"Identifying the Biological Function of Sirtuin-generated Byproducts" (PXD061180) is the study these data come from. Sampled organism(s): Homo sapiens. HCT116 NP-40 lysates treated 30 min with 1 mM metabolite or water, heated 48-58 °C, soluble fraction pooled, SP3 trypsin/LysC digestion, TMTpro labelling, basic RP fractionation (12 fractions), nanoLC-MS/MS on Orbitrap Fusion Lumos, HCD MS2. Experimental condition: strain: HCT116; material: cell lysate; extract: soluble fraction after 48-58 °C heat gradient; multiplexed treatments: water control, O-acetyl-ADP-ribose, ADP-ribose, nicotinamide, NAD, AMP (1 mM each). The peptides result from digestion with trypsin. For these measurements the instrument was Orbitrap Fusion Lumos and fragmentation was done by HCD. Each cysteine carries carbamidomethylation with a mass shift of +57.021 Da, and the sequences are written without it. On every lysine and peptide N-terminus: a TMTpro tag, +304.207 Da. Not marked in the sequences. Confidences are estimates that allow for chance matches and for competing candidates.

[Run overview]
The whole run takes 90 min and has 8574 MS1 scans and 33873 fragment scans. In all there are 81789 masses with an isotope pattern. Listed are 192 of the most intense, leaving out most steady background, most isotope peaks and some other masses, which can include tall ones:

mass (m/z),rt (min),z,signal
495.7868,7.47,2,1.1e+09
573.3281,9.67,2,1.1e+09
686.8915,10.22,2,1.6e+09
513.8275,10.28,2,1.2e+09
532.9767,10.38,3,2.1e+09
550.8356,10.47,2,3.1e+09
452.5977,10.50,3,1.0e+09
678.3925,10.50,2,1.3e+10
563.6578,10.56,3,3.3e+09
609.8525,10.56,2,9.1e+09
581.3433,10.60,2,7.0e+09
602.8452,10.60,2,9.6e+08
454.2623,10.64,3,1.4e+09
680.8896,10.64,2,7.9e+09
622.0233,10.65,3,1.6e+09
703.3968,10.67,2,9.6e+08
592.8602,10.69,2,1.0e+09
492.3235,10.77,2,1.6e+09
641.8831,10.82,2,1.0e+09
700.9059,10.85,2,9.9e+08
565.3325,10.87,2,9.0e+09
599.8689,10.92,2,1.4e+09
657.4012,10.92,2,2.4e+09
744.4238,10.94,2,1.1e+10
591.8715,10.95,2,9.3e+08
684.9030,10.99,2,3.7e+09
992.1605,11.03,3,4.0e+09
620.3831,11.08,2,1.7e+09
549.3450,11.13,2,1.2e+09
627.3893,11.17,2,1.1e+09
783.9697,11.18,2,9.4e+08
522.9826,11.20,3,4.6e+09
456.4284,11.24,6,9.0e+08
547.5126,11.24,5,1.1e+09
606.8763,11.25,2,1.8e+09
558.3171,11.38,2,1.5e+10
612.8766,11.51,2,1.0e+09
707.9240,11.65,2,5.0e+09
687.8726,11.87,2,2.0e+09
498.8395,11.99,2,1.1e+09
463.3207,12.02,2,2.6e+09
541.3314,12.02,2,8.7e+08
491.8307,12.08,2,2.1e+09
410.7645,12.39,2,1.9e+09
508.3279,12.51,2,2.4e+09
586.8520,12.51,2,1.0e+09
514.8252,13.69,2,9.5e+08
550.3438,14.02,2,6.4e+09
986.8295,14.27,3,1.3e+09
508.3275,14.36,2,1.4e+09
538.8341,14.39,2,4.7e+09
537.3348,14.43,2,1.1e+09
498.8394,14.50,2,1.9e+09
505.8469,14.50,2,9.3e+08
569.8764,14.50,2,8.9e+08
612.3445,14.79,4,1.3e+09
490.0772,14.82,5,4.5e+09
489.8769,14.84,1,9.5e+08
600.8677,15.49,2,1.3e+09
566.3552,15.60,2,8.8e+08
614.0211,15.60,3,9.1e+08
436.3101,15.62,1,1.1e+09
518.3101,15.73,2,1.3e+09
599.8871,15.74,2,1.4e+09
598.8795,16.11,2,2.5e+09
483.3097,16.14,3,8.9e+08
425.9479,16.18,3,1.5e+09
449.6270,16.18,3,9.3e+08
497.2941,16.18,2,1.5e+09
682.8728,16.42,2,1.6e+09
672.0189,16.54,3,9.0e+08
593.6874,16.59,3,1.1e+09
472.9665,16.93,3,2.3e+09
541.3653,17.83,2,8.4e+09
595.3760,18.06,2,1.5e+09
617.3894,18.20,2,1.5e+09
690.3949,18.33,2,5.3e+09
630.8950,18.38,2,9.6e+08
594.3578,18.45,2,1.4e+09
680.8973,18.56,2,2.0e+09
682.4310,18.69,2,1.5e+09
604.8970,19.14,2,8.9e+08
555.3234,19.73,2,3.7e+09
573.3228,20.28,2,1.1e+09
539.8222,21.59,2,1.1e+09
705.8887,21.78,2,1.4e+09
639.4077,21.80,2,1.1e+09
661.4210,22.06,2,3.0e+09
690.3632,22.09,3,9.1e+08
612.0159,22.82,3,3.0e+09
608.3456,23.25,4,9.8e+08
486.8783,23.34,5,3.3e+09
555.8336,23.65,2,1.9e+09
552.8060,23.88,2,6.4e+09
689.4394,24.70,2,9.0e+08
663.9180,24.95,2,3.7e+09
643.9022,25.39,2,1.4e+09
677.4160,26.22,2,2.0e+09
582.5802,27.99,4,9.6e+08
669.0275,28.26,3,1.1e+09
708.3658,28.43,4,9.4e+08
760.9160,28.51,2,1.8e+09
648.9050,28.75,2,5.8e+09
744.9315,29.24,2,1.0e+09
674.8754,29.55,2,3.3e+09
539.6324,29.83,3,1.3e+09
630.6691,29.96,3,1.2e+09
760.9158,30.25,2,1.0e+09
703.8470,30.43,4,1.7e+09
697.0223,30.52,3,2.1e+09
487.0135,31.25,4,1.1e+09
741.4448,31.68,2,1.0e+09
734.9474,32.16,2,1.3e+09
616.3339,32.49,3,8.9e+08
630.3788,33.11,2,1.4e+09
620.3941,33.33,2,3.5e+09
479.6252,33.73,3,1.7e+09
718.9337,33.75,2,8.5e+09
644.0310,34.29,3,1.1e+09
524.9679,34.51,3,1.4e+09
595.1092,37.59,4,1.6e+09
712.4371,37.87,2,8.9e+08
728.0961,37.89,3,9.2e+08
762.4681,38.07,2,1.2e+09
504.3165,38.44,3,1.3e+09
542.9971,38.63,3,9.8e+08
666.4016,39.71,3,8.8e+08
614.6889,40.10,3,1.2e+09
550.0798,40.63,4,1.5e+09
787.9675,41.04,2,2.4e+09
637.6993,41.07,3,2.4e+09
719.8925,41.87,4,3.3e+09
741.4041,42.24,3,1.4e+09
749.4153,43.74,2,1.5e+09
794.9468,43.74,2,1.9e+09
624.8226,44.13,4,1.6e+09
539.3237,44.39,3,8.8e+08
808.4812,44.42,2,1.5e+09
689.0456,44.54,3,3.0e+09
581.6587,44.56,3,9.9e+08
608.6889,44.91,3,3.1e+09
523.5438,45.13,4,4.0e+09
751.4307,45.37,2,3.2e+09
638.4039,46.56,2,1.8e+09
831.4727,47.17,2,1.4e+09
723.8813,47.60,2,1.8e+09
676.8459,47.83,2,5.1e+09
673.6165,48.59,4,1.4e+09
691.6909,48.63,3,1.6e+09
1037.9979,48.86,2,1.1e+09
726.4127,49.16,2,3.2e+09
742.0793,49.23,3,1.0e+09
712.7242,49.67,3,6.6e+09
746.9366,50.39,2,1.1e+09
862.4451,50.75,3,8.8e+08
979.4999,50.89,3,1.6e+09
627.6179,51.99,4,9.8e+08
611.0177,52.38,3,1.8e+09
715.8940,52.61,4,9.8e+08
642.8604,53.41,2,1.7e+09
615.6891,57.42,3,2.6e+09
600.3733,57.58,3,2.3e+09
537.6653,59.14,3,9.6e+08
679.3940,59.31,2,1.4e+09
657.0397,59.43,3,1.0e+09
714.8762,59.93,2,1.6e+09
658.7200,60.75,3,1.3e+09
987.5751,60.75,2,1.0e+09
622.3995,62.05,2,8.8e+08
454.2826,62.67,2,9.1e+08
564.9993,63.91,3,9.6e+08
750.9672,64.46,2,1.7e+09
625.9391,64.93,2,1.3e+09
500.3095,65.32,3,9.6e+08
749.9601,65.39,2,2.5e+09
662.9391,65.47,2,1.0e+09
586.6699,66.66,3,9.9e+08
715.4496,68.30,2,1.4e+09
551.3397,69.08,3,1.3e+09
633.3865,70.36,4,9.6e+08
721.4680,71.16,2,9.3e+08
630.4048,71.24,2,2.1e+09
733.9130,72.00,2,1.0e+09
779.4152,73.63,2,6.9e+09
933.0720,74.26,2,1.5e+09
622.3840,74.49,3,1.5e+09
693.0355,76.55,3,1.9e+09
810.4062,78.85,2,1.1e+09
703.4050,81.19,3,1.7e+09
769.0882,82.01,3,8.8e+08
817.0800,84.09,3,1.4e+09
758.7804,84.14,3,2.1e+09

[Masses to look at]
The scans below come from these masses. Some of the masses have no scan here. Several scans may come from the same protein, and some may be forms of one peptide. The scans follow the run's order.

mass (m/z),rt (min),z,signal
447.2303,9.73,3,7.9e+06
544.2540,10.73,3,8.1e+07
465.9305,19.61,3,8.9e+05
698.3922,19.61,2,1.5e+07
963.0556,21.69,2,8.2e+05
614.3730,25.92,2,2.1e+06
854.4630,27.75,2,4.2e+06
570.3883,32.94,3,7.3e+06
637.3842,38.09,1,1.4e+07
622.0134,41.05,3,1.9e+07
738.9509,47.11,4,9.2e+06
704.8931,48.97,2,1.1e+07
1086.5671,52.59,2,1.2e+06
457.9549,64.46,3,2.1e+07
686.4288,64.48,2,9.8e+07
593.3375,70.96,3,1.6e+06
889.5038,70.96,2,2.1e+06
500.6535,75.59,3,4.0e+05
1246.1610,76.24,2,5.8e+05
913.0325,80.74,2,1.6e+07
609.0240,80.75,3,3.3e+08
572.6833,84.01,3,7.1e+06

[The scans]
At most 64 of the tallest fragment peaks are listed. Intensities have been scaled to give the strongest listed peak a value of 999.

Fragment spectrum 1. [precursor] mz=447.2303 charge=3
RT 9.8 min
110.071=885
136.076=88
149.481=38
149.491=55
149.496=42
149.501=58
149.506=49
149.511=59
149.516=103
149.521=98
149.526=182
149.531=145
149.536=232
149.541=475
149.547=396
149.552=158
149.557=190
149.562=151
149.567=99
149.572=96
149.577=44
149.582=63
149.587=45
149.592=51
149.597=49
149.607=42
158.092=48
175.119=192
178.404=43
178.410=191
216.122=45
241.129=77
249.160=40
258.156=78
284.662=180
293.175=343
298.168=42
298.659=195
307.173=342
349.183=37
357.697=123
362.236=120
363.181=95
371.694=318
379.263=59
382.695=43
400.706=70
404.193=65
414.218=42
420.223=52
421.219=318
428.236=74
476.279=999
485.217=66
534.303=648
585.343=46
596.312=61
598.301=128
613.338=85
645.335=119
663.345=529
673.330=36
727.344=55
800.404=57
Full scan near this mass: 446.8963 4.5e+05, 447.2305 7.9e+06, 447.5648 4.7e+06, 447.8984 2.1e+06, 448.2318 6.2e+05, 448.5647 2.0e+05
First choice: GNHELYM[+15.9949]R
Conf.: very strong
Matched peaks:
- H immonium, 110.071
- Y immonium, 136.076
- y1-NH3, 158.092
- y1, 175.119
- y2-CH4SO, 258.156
- b3-H2O²⁺, 298.168
- b3-NH3²⁺, 298.659
- b3²⁺, 307.173
- b1, 362.236
- b4-NH3²⁺, 363.181
- b4²⁺, 371.694
- y3-CH4SO, 421.219
- b5²⁺, 428.236
- b2, 476.279
- y3, 485.217
- y4-CH4SO, 534.303
- a3, 585.343
- b3-NH3, 596.312
- y4, 598.301
- b3, 613.338
- y5-CH4SO, 663.345
- y5, 727.344
- y6-CH4SO, 800.404

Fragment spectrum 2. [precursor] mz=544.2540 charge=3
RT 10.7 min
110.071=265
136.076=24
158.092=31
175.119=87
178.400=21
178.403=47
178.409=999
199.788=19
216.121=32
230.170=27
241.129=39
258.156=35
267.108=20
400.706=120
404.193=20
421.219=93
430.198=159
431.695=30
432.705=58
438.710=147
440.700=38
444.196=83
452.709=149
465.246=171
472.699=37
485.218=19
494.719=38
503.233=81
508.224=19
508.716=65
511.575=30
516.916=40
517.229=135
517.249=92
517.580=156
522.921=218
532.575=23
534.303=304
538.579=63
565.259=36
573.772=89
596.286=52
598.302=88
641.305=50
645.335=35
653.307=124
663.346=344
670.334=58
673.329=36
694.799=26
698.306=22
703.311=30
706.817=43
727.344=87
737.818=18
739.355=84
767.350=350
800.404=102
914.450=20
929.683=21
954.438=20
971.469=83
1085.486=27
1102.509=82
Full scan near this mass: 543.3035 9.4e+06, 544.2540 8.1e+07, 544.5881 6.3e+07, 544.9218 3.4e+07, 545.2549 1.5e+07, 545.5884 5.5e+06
Compared with scan 1, this peptide measures about 291.07 Da heavier. Shared peaks include that scan's y1, y3, y4 and y5. Shifted by that mass, divided by the ion's charge: that scan's b1 to 653.307 (b3 here), b2 to 767.350 (b4 here), b3²⁺ to 452.709 (b5²⁺ here), b4²⁺ to 517.229 (b6²⁺ here), b5²⁺ to 573.772 (b7²⁺ here).
First choice: CMGNHELYM[+15.9949]R
Conf.: very strong
Matched peaks:
- H immonium, 110.071
- Y immonium, 136.076
- y1-NH3, 158.092
- y1, 175.119
- y2-CH4SO, 258.156
- y6-CH4SO²⁺, 400.706
- y3-CH4SO, 421.219
- y6²⁺, 432.705
- b5-NH3²⁺, 444.196
- b5²⁺, 452.709
- b1, 465.246
- y3, 485.218
- b6-H2O²⁺, 508.224
- b6-NH3²⁺, 508.716
- b6²⁺, 517.229
- p-CH4SO³⁺, 522.921
- y4-CH4SO, 534.303
- p-NH3³⁺, 538.579
- b7-NH3²⁺, 565.259
- b7²⁺, 573.772
- b2, 596.286
- y4, 598.302
- b3, 653.307
- y5-CH4SO, 663.346
- y5, 727.344
- a4, 739.355
- b4, 767.350
- y6-CH4SO, 800.404
- y7-CH4SO, 914.450
- y8-CH4SO, 971.469
- y9-CH4SO, 1102.509

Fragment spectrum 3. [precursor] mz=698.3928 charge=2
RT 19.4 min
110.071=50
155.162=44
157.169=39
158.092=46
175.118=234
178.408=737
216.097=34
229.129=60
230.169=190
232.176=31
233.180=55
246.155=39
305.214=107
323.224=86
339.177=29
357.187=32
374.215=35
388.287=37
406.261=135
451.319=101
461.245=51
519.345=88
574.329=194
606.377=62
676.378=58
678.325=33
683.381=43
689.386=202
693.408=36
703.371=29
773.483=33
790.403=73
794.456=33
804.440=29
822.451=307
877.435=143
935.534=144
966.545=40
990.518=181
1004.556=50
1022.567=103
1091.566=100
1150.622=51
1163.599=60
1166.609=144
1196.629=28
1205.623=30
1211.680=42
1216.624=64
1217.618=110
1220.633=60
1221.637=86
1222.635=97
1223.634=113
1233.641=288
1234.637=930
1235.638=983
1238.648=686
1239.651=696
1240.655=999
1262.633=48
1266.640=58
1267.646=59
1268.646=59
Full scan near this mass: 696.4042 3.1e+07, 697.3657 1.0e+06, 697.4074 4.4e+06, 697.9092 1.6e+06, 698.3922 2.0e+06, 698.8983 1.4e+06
First choice: TLSSELSQAR
Conf.: very strong
Matched peaks:
- y1-NH3, 158.092
- y1, 175.118
- y2-NH3, 229.129
- y2, 246.155
- whole tag, 305.214
- y3-NH3, 357.187
- y3, 374.215
- b1, 406.261
- y4, 461.245
- b2, 519.345
- y5, 574.329
- b3, 606.377
- p-H2O²⁺, 689.386
- b4, 693.408
- y6, 703.371
- y7, 790.403
- a5, 794.456
- b5-H2O, 804.440
- b5, 822.451
- y8, 877.435
- b6, 935.534
- y9, 990.518
- b7-H2O, 1004.556
- b7, 1022.567
- b8, 1150.622

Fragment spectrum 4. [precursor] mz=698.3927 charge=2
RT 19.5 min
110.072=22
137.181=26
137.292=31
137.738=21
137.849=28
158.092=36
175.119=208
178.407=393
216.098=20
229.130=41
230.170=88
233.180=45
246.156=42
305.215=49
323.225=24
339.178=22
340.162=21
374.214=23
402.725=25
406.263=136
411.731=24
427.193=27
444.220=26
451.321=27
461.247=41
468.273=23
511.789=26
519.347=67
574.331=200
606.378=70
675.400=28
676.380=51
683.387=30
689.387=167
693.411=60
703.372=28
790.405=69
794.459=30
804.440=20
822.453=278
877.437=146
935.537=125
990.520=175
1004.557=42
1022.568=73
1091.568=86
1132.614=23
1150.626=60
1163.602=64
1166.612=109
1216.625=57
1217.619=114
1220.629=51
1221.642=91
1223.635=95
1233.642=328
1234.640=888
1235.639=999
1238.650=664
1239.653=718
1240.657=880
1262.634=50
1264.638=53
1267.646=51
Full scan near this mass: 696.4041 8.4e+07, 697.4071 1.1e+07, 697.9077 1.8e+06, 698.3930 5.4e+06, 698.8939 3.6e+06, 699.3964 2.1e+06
The same precursor as scan 3 and at about the same time. Recurring here: that scan's y2, y3, y4, y5, y6, y7, y8 and y9.
First choice: TLSSELSQAR
Conf.: very strong
Matched peaks:
- y1-NH3, 158.092
- y1, 175.119
- y2-NH3, 229.130
- y2, 246.156
- whole tag, 305.215
- y3, 374.214
- b1, 406.263
- y4-NH3, 444.220
- y4, 461.247
- b2, 519.347
- y5, 574.331
- b3, 606.378
- b4-H2O, 675.400
- p-H2O²⁺, 689.387
- b4, 693.411
- y6, 703.372
- y7, 790.405
- a5, 794.459
- b5-H2O, 804.440
- b5, 822.453
- y8, 877.437
- b6, 935.537
- y9, 990.520
- b7-H2O, 1004.557
- b7, 1022.568
- b8-H2O, 1132.614
- b8, 1150.626

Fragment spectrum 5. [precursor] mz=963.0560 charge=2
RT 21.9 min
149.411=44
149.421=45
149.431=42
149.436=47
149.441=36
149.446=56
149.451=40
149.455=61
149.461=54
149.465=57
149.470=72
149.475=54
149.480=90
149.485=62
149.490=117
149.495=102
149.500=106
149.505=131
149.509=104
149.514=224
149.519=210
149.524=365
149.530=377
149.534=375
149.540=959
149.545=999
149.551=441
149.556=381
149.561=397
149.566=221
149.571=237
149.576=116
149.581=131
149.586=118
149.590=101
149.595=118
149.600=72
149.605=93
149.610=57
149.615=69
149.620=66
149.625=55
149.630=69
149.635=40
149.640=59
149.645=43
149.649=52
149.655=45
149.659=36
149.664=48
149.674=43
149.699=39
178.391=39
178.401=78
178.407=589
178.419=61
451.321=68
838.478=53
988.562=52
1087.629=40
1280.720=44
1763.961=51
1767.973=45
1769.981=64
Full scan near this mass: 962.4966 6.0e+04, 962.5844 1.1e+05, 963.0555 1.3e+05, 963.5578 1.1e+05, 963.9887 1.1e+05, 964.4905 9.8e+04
First choice: no confident match

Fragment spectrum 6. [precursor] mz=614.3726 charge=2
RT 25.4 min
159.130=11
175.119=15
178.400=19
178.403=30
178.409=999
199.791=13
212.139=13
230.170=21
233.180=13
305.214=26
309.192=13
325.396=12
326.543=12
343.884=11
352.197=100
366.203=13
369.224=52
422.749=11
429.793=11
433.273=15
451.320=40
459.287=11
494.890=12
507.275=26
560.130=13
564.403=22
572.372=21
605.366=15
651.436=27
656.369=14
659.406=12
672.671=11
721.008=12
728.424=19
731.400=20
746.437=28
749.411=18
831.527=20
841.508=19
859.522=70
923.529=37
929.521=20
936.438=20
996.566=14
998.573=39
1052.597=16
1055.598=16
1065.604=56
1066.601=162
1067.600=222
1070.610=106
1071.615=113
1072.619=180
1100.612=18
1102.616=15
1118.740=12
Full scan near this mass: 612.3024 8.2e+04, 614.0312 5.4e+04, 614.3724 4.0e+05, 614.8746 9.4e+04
First choice: PGLSSLPPR
Conf.: moderate
Matched peaks:
- y1, 175.119
- whole tag, 305.214
- y3-NH3, 352.197
- y3, 369.224
- b2, 459.287
- b3, 572.372
- p-H2O²⁺, 605.366
- y6, 656.369
- b4, 659.406
- b5-H2O, 728.424
- b5, 746.437
- a6, 831.527
- b6-H2O, 841.508
- b6, 859.522

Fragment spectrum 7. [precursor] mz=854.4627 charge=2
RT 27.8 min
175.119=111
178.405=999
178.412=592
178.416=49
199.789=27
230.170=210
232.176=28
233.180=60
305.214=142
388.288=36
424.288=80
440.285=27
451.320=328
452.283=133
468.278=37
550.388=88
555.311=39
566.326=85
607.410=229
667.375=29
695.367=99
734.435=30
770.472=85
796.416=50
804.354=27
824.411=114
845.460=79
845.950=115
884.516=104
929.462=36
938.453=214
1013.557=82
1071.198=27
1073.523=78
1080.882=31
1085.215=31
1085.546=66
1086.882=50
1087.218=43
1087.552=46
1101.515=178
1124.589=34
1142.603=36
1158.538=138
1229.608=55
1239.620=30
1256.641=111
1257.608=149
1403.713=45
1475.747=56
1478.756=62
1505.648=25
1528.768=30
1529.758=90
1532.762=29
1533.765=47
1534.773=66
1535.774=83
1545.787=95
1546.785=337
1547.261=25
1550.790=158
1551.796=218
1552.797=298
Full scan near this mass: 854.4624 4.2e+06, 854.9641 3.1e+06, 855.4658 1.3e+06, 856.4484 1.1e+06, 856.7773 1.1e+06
First choice: FNEENYGVK
Conf.: very strong
Matched peaks:
- whole tag, 305.214
- a1, 424.288
- y1, 451.320
- b1, 452.283
- y2, 550.388
- b2, 566.326
- y3, 607.410
- a3, 667.375
- b3, 695.367
- y4, 770.472
- a4, 796.416
- b4, 824.411
- p-H2O²⁺, 845.460
- p-NH3²⁺, 845.950
- y5, 884.516
- b5, 938.453
- y6, 1013.557
- a6, 1073.523
- b6, 1101.515
- y7-H2O, 1124.589
- y7, 1142.603
- b7, 1158.538
- a8, 1229.608
- y8, 1256.641
- b8, 1257.608

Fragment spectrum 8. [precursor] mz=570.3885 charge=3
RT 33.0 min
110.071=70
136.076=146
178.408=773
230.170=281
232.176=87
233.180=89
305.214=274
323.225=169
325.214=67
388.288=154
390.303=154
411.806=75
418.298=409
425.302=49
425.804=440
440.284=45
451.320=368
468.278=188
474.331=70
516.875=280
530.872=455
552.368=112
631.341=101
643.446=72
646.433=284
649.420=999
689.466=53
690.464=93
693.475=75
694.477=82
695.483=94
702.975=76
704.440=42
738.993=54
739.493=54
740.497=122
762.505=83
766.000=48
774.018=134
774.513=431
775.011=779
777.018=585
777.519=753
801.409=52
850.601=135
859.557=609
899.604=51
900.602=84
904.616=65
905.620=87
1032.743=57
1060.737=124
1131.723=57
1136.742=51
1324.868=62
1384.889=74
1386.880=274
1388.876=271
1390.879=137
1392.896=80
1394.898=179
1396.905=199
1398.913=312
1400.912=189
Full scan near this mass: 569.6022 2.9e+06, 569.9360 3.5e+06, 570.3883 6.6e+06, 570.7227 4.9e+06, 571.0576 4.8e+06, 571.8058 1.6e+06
First choice: IKPLPTK
Conf.: moderate
Other contenders: LKPIPTK [very weak]
The I/L forms fit the peaks equally well.
Matched peaks, assuming the first:
- whole tag, 305.214
- y3²⁺, 325.214
- a1, 390.303
- b1, 418.298
- b2²⁺, 425.804
- y1, 451.320
- b3²⁺, 474.331
- b4²⁺, 530.872
- y2, 552.368
- internal-KPL, 643.446
- y6²⁺, 646.433
- y3, 649.420
- internal-KPLP, 740.497
- y4, 762.505
- b2, 850.601
- y5, 859.557
- a4, 1032.743
- b4, 1060.737

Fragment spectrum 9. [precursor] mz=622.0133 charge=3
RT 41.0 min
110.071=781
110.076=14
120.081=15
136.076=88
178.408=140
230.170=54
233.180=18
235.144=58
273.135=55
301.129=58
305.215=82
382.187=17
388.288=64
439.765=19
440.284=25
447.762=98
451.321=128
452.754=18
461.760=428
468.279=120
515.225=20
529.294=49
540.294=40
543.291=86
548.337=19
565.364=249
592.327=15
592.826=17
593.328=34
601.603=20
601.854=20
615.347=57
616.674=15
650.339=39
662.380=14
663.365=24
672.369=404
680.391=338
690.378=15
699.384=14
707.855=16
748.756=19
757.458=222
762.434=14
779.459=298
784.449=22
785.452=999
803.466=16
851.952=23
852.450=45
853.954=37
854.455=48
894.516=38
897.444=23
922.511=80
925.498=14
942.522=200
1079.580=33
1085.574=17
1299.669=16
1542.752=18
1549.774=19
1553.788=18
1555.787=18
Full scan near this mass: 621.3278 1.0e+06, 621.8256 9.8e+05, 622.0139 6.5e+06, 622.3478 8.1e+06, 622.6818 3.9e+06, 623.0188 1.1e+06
First choice: YFGLHYVDNK
Conf.: very strong
Matched peaks:
- H immonium, 110.071
- F immonium, 120.081
- Y immonium, 136.076
- internal-HY-CO, 273.135
- internal-HY, 301.129
- whole tag, 305.215
- a1, 440.284
- y1, 451.321
- b5-H2O²⁺, 452.754
- b5²⁺, 461.760
- b1, 468.279
- internal-HYVD, 515.225
- y6²⁺, 540.294
- b6²⁺, 543.291
- y2-NH3, 548.337
- y2, 565.364
- b7²⁺, 592.826
- b2, 615.347
- b8²⁺, 650.339
- y3-H2O, 662.380
- y3-NH3, 663.365
- b3, 672.369
- y3, 680.391
- a4, 757.458
- y4-NH3, 762.434
- y4, 779.459
- b4, 785.452
- a5, 894.516
- b5, 922.511
- y5-NH3, 925.498
- y5, 942.522
- y6, 1079.580
- b6, 1085.574
- b8, 1299.669

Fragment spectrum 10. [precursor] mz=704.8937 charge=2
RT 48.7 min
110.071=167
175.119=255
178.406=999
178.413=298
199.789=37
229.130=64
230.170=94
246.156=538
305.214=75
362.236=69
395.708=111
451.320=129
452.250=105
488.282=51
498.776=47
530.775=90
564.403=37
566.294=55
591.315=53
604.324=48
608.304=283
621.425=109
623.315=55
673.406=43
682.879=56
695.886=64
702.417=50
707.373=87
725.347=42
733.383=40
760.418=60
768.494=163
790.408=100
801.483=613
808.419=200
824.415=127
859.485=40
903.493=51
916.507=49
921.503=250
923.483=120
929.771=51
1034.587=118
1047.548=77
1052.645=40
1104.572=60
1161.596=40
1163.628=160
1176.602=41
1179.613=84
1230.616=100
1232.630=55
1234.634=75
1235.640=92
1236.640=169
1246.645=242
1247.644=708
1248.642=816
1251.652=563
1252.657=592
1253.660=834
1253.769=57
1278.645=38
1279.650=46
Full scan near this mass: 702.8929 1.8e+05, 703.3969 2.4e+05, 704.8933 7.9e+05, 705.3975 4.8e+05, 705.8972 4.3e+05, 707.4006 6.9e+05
First choice: GMDVTLLEAR
Conf.: very strong
Matched peaks:
- y1, 175.119
- y2-NH3, 229.130
- y2, 246.156
- whole tag, 305.214
- b1, 362.236
- y4, 488.282
- b3, 608.304
- p-H2O²⁺, 695.886
- y6, 702.417
- b4, 707.373
- b5-H2O, 790.408
- y7, 801.483
- b5, 808.419
- b6-H2O, 903.493
- y8, 916.507
- b6, 921.503
- b7, 1034.587
- y9, 1047.548
- b8, 1163.628

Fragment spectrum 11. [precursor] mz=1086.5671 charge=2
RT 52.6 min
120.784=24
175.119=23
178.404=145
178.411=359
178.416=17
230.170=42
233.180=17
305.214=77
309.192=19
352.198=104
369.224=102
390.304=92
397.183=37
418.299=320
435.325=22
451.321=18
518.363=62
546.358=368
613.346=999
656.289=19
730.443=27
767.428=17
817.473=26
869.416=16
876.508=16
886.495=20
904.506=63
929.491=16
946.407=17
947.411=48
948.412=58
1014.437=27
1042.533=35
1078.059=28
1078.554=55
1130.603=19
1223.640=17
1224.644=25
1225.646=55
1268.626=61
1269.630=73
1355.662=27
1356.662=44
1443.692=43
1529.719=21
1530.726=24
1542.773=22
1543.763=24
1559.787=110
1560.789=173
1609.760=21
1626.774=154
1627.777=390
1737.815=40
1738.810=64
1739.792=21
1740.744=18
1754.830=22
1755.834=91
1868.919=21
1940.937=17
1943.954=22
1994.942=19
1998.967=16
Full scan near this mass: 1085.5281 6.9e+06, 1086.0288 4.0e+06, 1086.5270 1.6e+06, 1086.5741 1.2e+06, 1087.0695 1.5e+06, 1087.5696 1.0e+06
First choice: LQPSSSPENSLDPFPPR
Conf.: very strong
Matched peaks:
- y1, 175.119
- whole tag, 305.214
- y3-NH3, 352.198
- y3, 369.224
- a1, 390.304
- b1, 418.299
- a2, 518.363
- b2, 546.358
- y5, 613.346
- internal-PENSLD, 656.289
- b4, 730.443
- b5, 817.473
- y16-NH3²⁺, 869.416
- a6, 876.508
- b6-H2O, 886.495
- b6, 904.506
- y9, 1042.533
- p-NH3²⁺, 1078.059
- p-NH3²⁺ 13C, 1078.554
- b8, 1130.603
- y11, 1268.626
- y11 13C, 1269.630
- y12, 1355.662
- y12 13C, 1356.662
- y14, 1529.719
- y14 13C, 1530.726
- b12-NH3, 1542.773
- b12-NH3 13C, 1543.763
- b12, 1559.787
- b12 13C, 1560.789
- y15-NH3, 1609.760
- y15, 1626.774
- y16-NH3, 1737.815
- y16-NH3 13C, 1738.810
- y16, 1754.830

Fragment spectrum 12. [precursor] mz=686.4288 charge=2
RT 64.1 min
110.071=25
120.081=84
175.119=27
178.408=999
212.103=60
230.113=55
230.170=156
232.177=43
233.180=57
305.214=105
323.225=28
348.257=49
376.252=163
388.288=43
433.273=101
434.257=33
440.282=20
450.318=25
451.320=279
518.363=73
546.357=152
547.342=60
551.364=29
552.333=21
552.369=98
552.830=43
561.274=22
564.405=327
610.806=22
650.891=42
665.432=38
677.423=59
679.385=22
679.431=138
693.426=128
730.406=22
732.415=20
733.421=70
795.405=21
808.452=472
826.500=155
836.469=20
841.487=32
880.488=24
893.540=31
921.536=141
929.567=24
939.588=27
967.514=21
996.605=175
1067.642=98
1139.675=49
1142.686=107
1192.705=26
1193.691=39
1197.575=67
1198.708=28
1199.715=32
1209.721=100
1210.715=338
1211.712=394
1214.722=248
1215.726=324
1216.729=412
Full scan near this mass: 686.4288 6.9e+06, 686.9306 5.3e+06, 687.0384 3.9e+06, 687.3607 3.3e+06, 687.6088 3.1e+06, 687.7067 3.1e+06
First choice: AGLFDLK
Conf.: very strong
Matched peaks:
- F immonium, 120.081
- whole tag, 305.214
- a1, 348.257
- b1, 376.252
- b2, 433.273
- y1, 451.320
- a3, 518.363
- b3, 546.357
- y2, 564.405
- a4, 665.432
- p-H2O²⁺, 677.423
- y3, 679.431
- b4, 693.426
- b5, 808.452
- y4, 826.500
- a6, 893.540
- b6, 921.536
- y5, 939.588
- y6, 996.605

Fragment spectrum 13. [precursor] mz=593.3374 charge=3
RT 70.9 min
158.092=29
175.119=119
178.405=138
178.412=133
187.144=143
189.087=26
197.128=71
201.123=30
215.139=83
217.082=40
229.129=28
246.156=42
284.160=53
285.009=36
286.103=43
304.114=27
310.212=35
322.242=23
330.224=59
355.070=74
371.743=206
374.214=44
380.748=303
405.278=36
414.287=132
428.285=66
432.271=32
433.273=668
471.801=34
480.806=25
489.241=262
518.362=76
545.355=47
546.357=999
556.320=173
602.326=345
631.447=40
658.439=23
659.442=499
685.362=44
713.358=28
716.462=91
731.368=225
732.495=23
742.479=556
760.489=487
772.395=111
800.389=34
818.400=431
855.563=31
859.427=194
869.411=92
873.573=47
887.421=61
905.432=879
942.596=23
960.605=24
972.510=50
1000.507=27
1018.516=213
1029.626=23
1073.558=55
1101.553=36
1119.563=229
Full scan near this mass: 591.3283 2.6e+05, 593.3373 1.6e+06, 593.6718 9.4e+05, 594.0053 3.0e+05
Against scan 3, this peptide measures about 382.22 Da heavier. The peaks in common include that scan's y1, y2 and y3.
First choice: QLLTLSSELS[+27.9949]QAR
Conf.: strong
Matched peaks:
- y1-NH3, 158.092
- y1, 175.119
- internal-LT-CO, 187.144
- internal-SE-CO, 189.087
- internal-LT-H2O, 197.128
- internal-LS, 201.123
- internal-LT, 215.139
- internal-SE, 217.082
- y2-NH3, 229.129
- y2, 246.156
- internal-SSE-H2O, 286.103
- internal-SSE, 304.114
- y3, 374.214
- a1, 405.278
- b1, 433.273
- y4, 489.241
- a2, 518.362
- b2, 546.357
- y5, 602.326
- a3, 631.447
- b3, 659.442
- y6-H2O, 713.358
- y6, 731.368
- a4, 732.495
- b4-H2O, 742.479
- b4, 760.489
- y7-H2O, 800.389
- y7, 818.400
- b5-H2O, 855.563
- b5, 873.573
- y8-H2O, 887.421
- y8, 905.432
- b6-H2O, 942.596
- b6, 960.605
- y9-H2O, 1000.507
- y9, 1018.516
- b7-H2O, 1029.626
- y10-H2O, 1101.553
- y10, 1119.563

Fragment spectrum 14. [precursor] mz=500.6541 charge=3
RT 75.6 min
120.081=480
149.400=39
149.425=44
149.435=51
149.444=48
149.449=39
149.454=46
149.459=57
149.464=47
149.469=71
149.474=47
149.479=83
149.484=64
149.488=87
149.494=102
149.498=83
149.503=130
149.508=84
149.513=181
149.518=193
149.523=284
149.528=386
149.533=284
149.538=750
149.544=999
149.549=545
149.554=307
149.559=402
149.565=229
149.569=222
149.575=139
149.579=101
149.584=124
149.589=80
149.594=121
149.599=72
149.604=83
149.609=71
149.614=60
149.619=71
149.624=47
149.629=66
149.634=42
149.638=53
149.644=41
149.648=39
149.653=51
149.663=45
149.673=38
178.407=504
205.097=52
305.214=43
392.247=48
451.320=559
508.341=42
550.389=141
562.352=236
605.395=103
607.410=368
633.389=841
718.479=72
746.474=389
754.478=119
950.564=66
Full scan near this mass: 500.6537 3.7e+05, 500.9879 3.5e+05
First choice: SLGAIFGVK
Conf.: very strong
Matched peaks:
- F immonium, 120.081
- whole tag, 305.214
- b1, 392.247
- y1, 451.320
- y2, 550.389
- b3, 562.352
- a4, 605.395
- y3, 607.410
- b4, 633.389
- a5, 718.479
- b5, 746.474
- y4, 754.478
- b7, 950.564

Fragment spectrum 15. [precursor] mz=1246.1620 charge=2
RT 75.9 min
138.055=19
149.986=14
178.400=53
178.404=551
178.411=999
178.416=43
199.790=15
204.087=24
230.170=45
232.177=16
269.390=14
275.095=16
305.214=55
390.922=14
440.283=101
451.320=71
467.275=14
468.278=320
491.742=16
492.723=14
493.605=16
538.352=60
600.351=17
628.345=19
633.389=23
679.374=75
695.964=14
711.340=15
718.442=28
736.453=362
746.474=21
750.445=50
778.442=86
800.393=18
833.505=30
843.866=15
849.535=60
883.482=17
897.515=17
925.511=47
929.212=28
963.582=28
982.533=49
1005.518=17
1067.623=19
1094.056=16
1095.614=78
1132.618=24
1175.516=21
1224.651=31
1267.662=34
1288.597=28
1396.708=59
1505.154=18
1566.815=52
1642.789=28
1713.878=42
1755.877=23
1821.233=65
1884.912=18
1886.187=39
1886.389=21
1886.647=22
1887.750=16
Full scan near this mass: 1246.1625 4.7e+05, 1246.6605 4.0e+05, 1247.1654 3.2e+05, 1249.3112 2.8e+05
First choice: YPNVFGIGDCTNLPTSK
Conf.: very strong
Matched peaks:
- whole tag, 305.214
- a1, 440.283
- y1, 451.320
- b1, 468.278
- y2, 538.352
- internal-PNVFGI, 628.345
- b3, 679.374
- y4-H2O, 718.442
- y4, 736.453
- a4, 750.445
- b4, 778.442
- y5, 849.535
- a5, 897.515
- b5, 925.511
- y6, 963.582
- b6, 982.533
- a7, 1067.623
- b7, 1095.614
- y8, 1224.651
- b9, 1267.662
- y10, 1396.708
- y12, 1566.815
- b12, 1642.789
- y13, 1713.878
- b13, 1755.877

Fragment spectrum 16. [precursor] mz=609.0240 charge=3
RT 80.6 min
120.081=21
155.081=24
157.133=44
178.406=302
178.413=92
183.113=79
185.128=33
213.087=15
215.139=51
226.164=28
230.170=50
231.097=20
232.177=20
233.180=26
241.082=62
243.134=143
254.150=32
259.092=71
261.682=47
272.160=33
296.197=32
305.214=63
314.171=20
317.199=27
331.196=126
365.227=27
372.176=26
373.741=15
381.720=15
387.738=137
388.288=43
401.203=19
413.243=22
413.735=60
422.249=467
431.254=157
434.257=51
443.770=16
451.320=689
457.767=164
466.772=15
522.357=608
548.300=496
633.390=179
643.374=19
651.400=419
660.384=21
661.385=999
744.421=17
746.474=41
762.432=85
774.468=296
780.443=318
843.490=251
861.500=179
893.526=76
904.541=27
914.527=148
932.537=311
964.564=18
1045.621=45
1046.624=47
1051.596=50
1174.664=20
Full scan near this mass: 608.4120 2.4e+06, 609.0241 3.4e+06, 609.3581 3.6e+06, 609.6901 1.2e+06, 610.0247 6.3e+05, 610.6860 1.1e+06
First choice: ENLISALEEAK
Conf.: very strong
Matched peaks:
- internal-AL-CO, 157.133
- internal-AL, 185.128
- internal-LE-CO, 215.139
- y1²⁺, 226.164
- internal-EE-CO, 231.097
- internal-EE-H2O, 241.082
- internal-LE, 243.134
- internal-ISA-H2O, 254.150
- internal-EE, 259.092
- y2²⁺, 261.682
- internal-ISA, 272.160
- whole tag, 305.214
- internal-ALE, 314.171
- y3-H2O²⁺, 317.199
- internal-LEE, 372.176
- y4-H2O²⁺, 381.720
- internal-SALE, 401.203
- b1, 434.257
- y1, 451.320
- y2, 522.357
- b2, 548.300
- a3, 633.390
- b3-H2O, 643.374
- y3, 651.400
- b3, 661.385
- a4, 746.474
- y4-H2O, 762.432
- b4, 774.468
- y4, 780.443
- b5-H2O, 843.490
- b5, 861.500
- y5, 893.526
- a6, 904.541
- b6-H2O, 914.527
- b6, 932.537
- y6, 964.564
- b7, 1045.621
- b7 13C, 1046.624
- y7, 1051.596
- b8, 1174.664

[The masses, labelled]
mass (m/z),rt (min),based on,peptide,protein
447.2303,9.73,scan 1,GNHELYM[+15.9949]R,EZR (or a close relative)
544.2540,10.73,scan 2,CMGNHELYM[+15.9949]R,EZR (or a close relative)
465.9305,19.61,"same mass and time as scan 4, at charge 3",TLSSELSQAR,EZR
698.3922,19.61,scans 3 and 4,TLSSELSQAR,EZR
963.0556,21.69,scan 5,unassigned,-
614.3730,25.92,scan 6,PGLSSLPPR (uncertain),"ATXN2L, if the peptide is right"
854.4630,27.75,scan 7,FNEENYGVK,ATXN2L
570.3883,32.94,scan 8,IKPLPTK (I or L uncertain),KDM1A (or a close relative)
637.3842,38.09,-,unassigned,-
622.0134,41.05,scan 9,YFGLHYVDNK,EZR
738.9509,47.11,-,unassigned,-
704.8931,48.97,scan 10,GMDVTLLEAR,KDM1A
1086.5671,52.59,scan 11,LQPSSSPENSLDPFPPR,ATXN2L
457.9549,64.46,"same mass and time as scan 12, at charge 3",AGLFDLK,GART
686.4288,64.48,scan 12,AGLFDLK,GART
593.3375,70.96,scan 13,QLLTLSSELS[+27.9949]QAR,EZR
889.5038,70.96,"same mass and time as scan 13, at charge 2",QLLTLSSELS[+27.9949]QAR,EZR
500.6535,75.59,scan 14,SLGAIFGVK,SQOR
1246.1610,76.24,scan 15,YPNVFGIGDCTNLPTSK,SQOR
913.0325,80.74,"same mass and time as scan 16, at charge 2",ENLISALEEAK,GART
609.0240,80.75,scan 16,ENLISALEEAK,GART
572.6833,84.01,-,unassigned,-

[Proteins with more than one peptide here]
- Scans 1, 2, 3, 4, 9 and 13: 5 peptides of Ezrin (EZR, P15311). These scans cover residues 44-53, 284-293 and 530-542 of its 586 residues. 2 of the peptides could also come from a close relative.
- Scans 7 and 11: 2 peptides of Ataxin-2-like protein (ATXN2L, Q8WWM7). These scans cover residues 259-267 and 554-570 of its 1075 residues. Scan 6 may belong here too.
- Scans 8 and 10: 2 peptides of Lysine-specific histone demethylase 1A (KDM1A, O60341). These scans cover residues 270-276 and 301-310 of its 852 residues. 1 of the peptides could also come from a close relative.
- Scans 12 and 16: 2 peptides of Trifunctional purine biosynthetic protein adenosine-3 (GART, P22102). These scans cover residues 394-404 and 474-480 of its 1010 residues.
- Scans 14 and 15: 2 peptides of Sulfide:quinone oxidoreductase, mitochondrial (SQOR, Q9Y6N5). These scans cover residues 232-240 and 328-344 of its 450 residues.